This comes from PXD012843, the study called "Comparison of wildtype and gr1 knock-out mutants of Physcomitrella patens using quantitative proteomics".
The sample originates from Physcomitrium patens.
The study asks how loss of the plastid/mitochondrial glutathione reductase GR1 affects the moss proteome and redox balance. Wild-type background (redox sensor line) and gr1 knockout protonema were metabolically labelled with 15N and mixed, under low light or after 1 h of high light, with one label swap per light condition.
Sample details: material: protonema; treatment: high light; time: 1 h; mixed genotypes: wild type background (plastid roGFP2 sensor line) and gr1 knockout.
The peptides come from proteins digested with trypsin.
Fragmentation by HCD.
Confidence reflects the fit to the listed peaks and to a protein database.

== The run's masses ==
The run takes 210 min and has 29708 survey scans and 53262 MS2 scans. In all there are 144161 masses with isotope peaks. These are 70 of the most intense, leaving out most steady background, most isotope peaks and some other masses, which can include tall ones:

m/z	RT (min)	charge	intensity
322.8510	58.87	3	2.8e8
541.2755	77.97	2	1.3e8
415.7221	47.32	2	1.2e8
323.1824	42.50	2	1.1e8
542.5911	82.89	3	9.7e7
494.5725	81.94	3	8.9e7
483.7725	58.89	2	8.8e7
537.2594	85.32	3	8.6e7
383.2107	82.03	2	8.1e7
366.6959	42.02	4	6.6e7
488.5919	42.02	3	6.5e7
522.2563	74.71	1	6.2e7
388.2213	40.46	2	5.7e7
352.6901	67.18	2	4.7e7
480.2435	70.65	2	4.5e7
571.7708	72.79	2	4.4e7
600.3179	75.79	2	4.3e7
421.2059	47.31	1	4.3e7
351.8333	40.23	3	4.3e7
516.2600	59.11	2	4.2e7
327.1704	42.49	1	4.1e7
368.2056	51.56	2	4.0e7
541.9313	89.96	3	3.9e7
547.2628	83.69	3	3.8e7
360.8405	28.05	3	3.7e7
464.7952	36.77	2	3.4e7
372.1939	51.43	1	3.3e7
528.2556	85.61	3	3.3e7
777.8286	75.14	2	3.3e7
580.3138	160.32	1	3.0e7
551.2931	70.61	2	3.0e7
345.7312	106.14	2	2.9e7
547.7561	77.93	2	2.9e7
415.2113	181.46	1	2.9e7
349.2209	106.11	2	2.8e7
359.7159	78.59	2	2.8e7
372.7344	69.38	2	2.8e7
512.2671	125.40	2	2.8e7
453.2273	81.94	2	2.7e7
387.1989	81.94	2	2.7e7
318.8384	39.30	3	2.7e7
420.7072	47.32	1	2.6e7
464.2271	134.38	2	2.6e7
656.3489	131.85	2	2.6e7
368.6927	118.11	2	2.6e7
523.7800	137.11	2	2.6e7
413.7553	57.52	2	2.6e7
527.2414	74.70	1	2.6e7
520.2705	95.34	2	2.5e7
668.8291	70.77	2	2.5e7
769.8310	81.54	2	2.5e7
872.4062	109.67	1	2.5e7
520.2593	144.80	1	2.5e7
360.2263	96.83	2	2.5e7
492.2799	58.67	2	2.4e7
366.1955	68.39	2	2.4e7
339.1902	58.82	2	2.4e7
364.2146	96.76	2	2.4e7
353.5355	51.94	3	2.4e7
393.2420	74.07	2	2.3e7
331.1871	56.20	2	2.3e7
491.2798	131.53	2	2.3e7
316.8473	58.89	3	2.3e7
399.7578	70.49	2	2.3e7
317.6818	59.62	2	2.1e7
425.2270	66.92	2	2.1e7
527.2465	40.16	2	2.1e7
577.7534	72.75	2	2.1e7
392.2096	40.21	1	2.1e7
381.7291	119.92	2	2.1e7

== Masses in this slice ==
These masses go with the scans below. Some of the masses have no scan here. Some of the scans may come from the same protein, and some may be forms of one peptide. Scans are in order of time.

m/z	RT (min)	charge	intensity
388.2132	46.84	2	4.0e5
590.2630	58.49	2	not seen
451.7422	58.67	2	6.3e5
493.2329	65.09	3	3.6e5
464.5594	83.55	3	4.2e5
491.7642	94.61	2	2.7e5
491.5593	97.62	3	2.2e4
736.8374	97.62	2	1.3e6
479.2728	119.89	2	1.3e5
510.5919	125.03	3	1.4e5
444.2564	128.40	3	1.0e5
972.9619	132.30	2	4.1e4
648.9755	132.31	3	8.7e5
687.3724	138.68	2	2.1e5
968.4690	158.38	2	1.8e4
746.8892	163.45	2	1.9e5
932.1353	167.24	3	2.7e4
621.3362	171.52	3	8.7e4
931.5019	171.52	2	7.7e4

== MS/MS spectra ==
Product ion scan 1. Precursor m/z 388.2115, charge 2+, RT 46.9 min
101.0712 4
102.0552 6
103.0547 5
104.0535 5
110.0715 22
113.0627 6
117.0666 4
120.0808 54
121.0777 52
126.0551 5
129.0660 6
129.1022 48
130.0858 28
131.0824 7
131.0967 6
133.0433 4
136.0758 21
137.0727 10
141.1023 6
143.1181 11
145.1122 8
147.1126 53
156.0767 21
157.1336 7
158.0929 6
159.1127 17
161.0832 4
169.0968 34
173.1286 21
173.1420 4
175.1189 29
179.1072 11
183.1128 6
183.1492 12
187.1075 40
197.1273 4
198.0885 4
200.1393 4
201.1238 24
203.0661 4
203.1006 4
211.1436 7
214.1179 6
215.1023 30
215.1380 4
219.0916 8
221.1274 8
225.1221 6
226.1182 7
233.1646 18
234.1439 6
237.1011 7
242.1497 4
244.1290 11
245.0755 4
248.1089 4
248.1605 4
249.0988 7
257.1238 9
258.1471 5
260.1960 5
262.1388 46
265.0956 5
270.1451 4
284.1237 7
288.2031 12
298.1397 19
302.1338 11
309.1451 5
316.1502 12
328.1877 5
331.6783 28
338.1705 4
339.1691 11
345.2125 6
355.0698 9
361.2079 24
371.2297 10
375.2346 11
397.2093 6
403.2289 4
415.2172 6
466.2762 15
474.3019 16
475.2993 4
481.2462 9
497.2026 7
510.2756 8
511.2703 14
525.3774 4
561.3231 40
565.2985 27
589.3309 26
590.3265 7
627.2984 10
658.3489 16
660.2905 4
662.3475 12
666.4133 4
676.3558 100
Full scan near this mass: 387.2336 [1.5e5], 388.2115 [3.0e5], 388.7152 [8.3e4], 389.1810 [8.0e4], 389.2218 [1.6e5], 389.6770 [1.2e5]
Ranking: {"VDSLVDK": "90%"}
Peak annotations: y6 = 676.3558 | y1 = 147.1126 | y1-H2O = 129.1022 | y2 = 262.1388 | a2 = 187.1075 | y5 = 561.3231 | b2 = 215.1023 | y1-NH3 = 130.0858 | y3 = 361.2079 | int. DSL-H2O = 298.1397 | int. DSL = 316.1502 | b3 = 302.1338 | y2-H2O = 244.1290 | b3-H2O = 284.1237 | b4-H2O = 397.2093 | b4 = 415.2172 | int. LVD = 328.1877

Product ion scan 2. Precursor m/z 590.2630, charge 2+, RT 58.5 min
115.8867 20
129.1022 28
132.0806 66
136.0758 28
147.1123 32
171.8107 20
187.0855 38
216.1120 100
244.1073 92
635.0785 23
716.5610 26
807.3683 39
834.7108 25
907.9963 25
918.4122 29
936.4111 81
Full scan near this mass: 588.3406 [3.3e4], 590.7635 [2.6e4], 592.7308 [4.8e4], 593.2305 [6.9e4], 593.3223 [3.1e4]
Ranking: {"GWETTEEAEK": "90%"}
Peak annotations: a2 = 216.1120 | b2 = 244.1073 | y8 = 936.4111 | y7 = 807.3683 | y1 = 147.1123 | y8-H2O = 918.4122 | y1-H2O = 129.1022

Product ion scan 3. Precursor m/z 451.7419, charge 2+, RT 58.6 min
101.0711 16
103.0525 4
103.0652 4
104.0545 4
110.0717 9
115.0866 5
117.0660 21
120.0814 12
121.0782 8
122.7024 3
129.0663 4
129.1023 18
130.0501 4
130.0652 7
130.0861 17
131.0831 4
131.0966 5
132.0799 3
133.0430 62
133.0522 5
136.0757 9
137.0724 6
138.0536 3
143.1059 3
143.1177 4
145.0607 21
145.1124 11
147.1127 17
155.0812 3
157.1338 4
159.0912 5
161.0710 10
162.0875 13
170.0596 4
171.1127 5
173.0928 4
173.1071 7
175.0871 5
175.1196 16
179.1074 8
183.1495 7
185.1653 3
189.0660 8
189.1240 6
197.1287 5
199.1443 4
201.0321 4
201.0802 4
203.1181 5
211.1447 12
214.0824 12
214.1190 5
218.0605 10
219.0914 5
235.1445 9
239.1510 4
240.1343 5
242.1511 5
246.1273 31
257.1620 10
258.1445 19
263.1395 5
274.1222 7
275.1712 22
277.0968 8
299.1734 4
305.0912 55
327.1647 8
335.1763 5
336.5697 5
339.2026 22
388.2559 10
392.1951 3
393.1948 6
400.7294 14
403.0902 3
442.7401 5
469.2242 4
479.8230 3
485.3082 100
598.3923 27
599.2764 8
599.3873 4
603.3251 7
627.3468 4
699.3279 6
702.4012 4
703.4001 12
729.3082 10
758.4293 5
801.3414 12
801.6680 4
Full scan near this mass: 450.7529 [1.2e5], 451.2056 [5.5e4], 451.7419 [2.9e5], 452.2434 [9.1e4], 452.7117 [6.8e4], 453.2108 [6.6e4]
Ranking: {"SGC[Carbamidomethyl]IPLQK": "99%"}
Peak annotations: y4 = 485.3082 | imm(C(cam)) = 133.0430 | b3 = 305.0912 | y5 = 598.3923 | int. PLQ = 339.2026 | y2 = 275.1712 | b2 = 145.0607 | a2 = 117.0660 | y2-NH3 = 258.1445 | y1-H2O = 129.1023 | y1 = 147.1127 | y1-NH3 = 130.0861 | imm(Q) = 101.0711 | y3 = 388.2559 | y2-H2O = 257.1620 | a3 = 277.0968 | precursor-H2O++ = 442.7401 | y6 = 758.4293

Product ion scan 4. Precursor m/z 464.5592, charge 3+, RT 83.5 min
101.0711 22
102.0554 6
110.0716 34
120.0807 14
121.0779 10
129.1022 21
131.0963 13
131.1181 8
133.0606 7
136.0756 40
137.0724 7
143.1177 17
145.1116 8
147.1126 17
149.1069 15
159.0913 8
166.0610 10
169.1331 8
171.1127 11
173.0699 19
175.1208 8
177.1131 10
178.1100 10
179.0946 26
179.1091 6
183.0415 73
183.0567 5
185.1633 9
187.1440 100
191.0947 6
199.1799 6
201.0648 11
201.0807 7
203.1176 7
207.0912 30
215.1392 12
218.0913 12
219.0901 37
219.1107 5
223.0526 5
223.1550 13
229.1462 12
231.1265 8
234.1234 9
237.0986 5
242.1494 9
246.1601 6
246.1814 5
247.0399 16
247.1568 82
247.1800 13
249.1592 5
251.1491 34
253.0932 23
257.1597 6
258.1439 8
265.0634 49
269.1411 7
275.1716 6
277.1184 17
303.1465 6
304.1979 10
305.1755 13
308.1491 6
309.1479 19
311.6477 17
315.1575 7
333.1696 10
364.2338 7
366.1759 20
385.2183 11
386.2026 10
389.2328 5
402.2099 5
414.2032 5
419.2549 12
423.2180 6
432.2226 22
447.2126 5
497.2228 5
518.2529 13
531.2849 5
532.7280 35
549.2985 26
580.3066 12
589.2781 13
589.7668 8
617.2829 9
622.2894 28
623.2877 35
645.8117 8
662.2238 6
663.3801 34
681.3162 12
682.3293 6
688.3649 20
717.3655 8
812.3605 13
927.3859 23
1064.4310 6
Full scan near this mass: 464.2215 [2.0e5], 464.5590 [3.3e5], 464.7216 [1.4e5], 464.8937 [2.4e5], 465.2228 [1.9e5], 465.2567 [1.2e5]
Ranking: {"TLLHDMYDQQK": "99%"}
Peak annotations: a2 = 187.1440 | imm(Y) = 136.0756 | y8++ = 532.7280 | b10++ = 623.2877 | imm(H) = 110.0716 | y7 = 927.3859 | imm(Q) = 101.0711 | y1-H2O = 129.1022 | int. LHD = 366.1759 | y1 = 147.1126 | y4 = 518.2529 | y6 = 812.3605 | y9++ = 589.2781 | b2 = 215.1392 | y5 = 681.3162 | b5 = 580.3066 | y3-H2O = 385.2183 | y3-NH3 = 386.2026 | y10++ = 645.8117 | y2-NH3 = 258.1439 | int. LLH = 364.2338 | y2 = 275.1716 | y8 = 1064.4310 | y2-H2O = 257.1597

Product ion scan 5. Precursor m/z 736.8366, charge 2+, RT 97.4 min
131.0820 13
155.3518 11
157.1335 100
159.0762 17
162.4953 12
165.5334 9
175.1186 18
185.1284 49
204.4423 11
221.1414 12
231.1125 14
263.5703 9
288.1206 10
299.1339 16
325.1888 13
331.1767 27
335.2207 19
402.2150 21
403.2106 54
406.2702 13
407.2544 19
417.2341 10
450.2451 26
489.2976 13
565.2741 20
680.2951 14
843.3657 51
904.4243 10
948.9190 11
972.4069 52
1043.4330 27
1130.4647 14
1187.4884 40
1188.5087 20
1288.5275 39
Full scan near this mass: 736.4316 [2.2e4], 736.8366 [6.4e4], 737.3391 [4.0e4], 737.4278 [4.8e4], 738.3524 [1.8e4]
Ranking: {"AITGSAEYDDQFR": "99%"}
Peak annotations: a2 = 157.1335 | y7 = 972.4069 | y6 = 843.3657 | b2 = 185.1284 | y10 = 1187.4884 | y11 = 1288.5275 | y8 = 1043.4330 | y3 = 450.2451 | y4 = 565.2741 | y1 = 175.1186 | int. TG = 159.0762 | y9 = 1130.4647 | y5 = 680.2951 | int. TG-CO = 131.0820 | b4-H2O = 325.1888 | int. SAE = 288.1206

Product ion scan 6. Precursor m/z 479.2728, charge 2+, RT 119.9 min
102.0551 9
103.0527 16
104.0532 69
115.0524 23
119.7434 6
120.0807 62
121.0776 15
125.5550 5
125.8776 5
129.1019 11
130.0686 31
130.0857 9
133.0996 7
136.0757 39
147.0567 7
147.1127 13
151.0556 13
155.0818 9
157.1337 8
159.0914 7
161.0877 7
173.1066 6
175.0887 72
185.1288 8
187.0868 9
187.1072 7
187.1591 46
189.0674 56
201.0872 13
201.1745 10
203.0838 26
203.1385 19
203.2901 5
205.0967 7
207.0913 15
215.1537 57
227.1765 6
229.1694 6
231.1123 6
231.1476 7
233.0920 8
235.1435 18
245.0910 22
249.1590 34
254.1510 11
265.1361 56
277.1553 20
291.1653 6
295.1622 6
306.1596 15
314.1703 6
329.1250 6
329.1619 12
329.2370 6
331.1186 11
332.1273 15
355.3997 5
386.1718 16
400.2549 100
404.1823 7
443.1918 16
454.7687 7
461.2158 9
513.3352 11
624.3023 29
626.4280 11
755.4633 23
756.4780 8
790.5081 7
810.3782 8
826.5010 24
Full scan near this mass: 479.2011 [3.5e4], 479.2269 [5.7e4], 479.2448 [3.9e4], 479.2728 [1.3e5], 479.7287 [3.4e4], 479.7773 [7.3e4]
Ranking: {"MAELIPGVK": "90%"}
Peak annotations: y4 = 400.2549 | a2 = 175.0887 | imm(M) = 104.0532 | b2 = 203.0838 | y8 = 826.5010 | y7 = 755.4633 | b3 = 332.1273 | y1 = 147.1127 | int. PGV = 254.1510 | y6 = 626.4280 | y5 = 513.3352 | y1-H2O = 129.1019 | y1-NH3 = 130.0857 | imm(E) = 102.0551 | int. AEL = 314.1703

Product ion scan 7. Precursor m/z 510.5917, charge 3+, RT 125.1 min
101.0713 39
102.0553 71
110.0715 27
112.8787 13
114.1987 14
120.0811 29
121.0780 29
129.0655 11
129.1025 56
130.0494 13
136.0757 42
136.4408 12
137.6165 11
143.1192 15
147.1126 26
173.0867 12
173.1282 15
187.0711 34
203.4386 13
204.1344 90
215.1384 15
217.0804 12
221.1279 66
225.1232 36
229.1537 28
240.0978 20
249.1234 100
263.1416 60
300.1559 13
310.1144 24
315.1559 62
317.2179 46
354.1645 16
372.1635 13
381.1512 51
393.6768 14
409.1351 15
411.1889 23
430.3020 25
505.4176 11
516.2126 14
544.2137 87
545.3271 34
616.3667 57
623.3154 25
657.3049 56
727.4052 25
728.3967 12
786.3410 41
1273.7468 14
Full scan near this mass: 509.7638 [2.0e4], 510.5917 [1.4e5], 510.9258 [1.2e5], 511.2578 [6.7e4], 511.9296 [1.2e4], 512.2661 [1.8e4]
Ranking: {"DGHAYLEQADLLGK": "99%"}
Peak annotations: y2 = 204.1344 | b5 = 544.2137 | imm(E) = 102.0553 | y6 = 616.3667 | b6 = 657.3049 | y1-H2O = 129.1025 | b4 = 381.1512 | y3 = 317.2179 | imm(Y) = 136.0757 | b7 = 786.3410 | imm(Q) = 101.0713 | y5 = 545.3271 | int. AD = 187.0711 | imm(H) = 110.0715 | y1 = 147.1126 | y4 = 430.3020 | b3 = 310.1144 | b7++ = 393.6768 | int. HAY = 372.1635 | int. ADL = 300.1559

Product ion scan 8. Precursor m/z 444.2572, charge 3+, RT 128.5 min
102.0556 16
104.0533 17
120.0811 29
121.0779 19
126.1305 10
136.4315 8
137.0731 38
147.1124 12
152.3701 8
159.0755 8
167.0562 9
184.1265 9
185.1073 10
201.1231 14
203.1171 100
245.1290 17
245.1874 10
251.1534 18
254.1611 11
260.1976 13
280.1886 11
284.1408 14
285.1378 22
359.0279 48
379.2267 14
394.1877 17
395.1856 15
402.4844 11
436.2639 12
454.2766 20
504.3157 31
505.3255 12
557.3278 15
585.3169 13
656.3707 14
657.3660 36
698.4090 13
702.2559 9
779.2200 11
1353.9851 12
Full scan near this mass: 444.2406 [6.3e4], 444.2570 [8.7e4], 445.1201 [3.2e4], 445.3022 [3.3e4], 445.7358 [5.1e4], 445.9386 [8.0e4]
Ranking: {"RPVTMLEPFIK": "99%"}
Peak annotations: y4 = 504.3157 | imm(F) = 120.0811 | b4 = 454.2766 | imm(M) = 104.0533 | imm(E) = 102.0556 | b5 = 585.3169 | y2 = 260.1976 | y1 = 147.1124 | b4-H2O = 436.2639 | b2 = 254.1611

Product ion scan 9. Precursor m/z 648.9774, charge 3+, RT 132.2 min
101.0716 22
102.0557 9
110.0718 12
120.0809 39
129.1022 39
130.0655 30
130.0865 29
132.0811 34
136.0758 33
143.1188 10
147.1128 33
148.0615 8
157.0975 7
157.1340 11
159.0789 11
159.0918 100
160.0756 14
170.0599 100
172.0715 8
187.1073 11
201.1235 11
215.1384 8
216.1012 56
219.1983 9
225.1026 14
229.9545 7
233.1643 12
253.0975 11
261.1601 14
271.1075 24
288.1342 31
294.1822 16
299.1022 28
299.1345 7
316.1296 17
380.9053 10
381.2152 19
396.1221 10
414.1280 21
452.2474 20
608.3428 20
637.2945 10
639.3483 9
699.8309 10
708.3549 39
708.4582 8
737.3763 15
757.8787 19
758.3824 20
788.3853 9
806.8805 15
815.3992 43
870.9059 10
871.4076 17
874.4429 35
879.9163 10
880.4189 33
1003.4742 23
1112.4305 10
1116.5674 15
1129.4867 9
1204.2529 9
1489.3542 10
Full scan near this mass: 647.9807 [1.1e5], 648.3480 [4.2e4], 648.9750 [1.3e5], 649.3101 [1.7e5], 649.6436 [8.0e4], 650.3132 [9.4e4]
Ranking: {"WEDVGNQLEHEGVASFK": "99%"}
Peak annotations: imm(W) = 159.0918 | y15++ = 815.3992 | y13++ = 708.3549 | y1-H2O = 129.1022 | imm(F) = 120.0809 | y8 = 874.4429 | y1 = 147.1128 | a2 = 288.1342 | y1-NH3 = 130.0865 | y9 = 1003.4742 | imm(Q) = 101.0716 | y6 = 608.3428 | y4 = 452.2474 | y14++ 13C = 758.3824 | y3 = 381.2152 | y14++ = 757.8787 | y16-NH3++ = 871.4076 | b2 = 316.1296 | y2 = 294.1822 | y10 = 1116.5674 | y7 = 737.3763 | y15-NH3++ = 806.8805 | imm(H) = 110.0718 | y16++ = 879.9163 | y13-NH3++ = 699.8309 | y16-H2O++ = 870.9059 | imm(E) = 102.0557 | int. GN = 172.0715 | int. VG = 157.0975

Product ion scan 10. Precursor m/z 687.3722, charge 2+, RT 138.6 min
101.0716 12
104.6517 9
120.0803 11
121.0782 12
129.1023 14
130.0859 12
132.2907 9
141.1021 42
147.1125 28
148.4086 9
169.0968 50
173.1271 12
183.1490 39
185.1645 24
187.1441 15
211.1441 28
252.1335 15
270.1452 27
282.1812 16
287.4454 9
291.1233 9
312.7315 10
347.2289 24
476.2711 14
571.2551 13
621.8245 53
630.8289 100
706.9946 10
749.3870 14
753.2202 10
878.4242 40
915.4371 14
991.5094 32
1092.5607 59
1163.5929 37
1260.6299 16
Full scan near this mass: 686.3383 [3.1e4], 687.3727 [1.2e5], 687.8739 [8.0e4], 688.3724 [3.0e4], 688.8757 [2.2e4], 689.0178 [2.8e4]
Ranking: {"IPATLEC[Carbamidomethyl]IESIK": "99%"}
Peak annotations: y11++ = 630.8289 | y9 = 1092.5607 | y11-H2O++ = 621.8245 | int. PA = 169.0968 | int. PA-CO = 141.1021 | y7 = 878.4242 | a2 = 183.1490 | y10 = 1163.5929 | y8 = 991.5094 | y1 = 147.1125 | b2 = 211.1441 | int. PAT = 270.1452 | y3 = 347.2289 | b3 = 282.1812 | int. PAT-H2O = 252.1335 | y6 = 749.3870 | y4 = 476.2711 | y1-H2O = 129.1023 | y1-NH3 = 130.0859

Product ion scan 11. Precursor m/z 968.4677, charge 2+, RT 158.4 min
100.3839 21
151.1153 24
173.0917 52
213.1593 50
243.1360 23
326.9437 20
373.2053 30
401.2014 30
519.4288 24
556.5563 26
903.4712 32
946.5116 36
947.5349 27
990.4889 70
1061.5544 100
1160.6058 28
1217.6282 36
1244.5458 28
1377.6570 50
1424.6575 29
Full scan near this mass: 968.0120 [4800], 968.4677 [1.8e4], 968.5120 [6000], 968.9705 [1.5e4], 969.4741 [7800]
Ranking: {"TALDTGC[Carbamidomethyl]GVASWGGDLLSR": "90%"}
Peak annotations: y10 = 1061.5544 | y9 = 990.4889 | b2 = 173.0917 | y13 = 1377.6570 | y12 = 1217.6282 | y8 = 903.4712 | b4 = 401.2014 | a4 = 373.2053 | y11 = 1160.6058

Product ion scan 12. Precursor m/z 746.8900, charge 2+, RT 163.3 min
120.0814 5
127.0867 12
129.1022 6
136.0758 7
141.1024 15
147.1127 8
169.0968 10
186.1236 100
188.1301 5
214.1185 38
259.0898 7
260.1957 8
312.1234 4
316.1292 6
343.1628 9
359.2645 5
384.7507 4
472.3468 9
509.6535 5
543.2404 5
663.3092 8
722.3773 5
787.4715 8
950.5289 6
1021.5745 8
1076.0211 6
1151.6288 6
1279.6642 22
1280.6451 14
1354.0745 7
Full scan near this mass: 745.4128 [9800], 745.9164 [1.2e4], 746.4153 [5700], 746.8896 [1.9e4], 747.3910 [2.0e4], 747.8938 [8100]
Ranking: {"NVEEAYWELVIK": "99%"}
Peak annotations: a2 = 186.1236 | b2 = 214.1185 | y10 = 1279.6642 | b3 = 343.1628 | y4 = 472.3468 | y1 = 147.1127 | y6 = 787.4715 | y8 = 1021.5745 | y2 = 260.1957 | imm(Y) = 136.0758 | int. EE = 259.0898 | y7 = 950.5289 | y1-H2O = 129.1022 | int. WE = 316.1292 | b5 = 543.2404 | y3 = 359.2645

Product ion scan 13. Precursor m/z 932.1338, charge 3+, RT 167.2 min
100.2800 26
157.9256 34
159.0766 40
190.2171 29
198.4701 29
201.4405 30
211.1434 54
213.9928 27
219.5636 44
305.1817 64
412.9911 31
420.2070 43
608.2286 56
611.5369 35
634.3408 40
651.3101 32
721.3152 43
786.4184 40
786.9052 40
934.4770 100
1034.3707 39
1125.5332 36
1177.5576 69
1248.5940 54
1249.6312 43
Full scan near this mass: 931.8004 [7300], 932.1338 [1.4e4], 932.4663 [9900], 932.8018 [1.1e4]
Ranking: {"SAGGDGYISVEVSPLLANETQATIDSAK picked at isotope +1": "90%"}
Peak annotations: y9 = 934.4770 | y11 = 1177.5576 | y3 = 305.1817 | b7 = 608.2286 | int. PL = 211.1434 | y12 = 1248.5940 | b8 = 721.3152 | y4 = 420.2070 | b2 = 159.0766 | y6 = 634.3408 | y15++ = 786.4184

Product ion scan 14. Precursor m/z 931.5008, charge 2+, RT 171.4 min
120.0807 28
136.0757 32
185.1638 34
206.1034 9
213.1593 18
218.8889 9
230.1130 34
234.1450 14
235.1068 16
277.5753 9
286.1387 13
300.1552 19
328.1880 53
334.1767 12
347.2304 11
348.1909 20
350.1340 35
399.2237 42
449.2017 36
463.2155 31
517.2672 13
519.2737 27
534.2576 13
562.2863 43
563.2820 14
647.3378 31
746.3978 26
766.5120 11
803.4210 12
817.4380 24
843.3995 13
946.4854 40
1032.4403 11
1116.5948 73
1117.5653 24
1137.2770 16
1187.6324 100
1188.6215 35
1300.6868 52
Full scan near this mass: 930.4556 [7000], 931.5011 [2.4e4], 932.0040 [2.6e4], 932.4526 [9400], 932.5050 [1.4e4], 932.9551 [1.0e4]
Ranking: {"VIDAYIAGLEAVQGDLSK": "99%"}
Peak annotations: y12 = 1187.6324 | b11 = 1116.5948 | b3 = 328.1880 | y13 = 1300.6868 | b5 = 562.2863 | b4 = 399.2237 | y9 = 946.4854 | int. DAY = 350.1340 | a2 = 185.1638 | imm(Y) = 136.0757 | int. IDAY = 463.2155 | y6 = 647.3378 | y5 = 519.2737 | b7 = 746.3978 | y8 = 817.4380 | int. AYI = 348.1909 | int. IDA = 300.1552 | b2 = 213.1593 | int. AY = 235.1068 | y2 = 234.1450 | int. GDL = 286.1387 | b8 = 803.4210 | y3 = 347.2304

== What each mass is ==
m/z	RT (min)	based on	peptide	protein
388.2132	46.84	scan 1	VDSLVDK	Uncharacterized protein (A9T3H9)
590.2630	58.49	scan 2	GWETTEEAEK	Methyltransferase (A9SWV7)
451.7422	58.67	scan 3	SGC[Carbamidomethyl]IPLQK	Methyltransferase (A9SWV7)
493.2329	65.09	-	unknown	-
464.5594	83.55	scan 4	TLLHDMYDQQK	Uncharacterized protein (A9T3H9)
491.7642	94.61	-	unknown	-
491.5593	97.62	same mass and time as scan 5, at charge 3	AITGSAEYDDQFR	Uncharacterized protein (A9T3H9)
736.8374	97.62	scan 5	AITGSAEYDDQFR	Uncharacterized protein (A9T3H9)
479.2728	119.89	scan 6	MAELIPGVK	Methyltransferase (A9SWV7)
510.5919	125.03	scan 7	DGHAYLEQADLLGK	Methyltransferase (A9SWV7)
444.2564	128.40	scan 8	RPVTMLEPFIK	Uncharacterized protein (A9T3H9)
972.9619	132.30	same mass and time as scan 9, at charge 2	WEDVGNQLEHEGVASFK	Uncharacterized protein (A9T3H9)
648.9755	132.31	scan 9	WEDVGNQLEHEGVASFK	Uncharacterized protein (A9T3H9)
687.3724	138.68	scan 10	IPATLEC[Carbamidomethyl]IESIK	Uncharacterized protein (A9T3H9)
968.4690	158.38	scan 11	TALDTGC[Carbamidomethyl]GVASWGGDLLSR	Methyltransferase (A9SWV7)
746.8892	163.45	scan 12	NVEEAYWELVIK	Uncharacterized protein (A9T3H9)
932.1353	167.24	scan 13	SAGGDGYISVEVSPLLANETQATIDSAK picked at isotope +1	Uncharacterized protein (A9T3H9)
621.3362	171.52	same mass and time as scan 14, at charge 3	VIDAYIAGLEAVQGDLSK	Uncharacterized protein (A9T3H9)
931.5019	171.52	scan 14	VIDAYIAGLEAVQGDLSK	Uncharacterized protein (A9T3H9)

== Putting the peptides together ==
- Scans 1, 4, 5, 8, 9, 10, 12, 13 and 14: 9 peptides of Uncharacterized protein (LOC112277892, A9T3H9). These scans cover residues 77-87, 97-107, 123-135, 143-154, 170-197, 212-223, 246-263, 275-281 and 401-417 of its 438 residues.
- Scans 2, 3, 6, 7 and 11: 5 peptides of Methyltransferase (LOC112284584, A9SWV7). These scans cover residues 54-61, 176-184, 190-208, 300-309 and 542-555 of its 595 residues.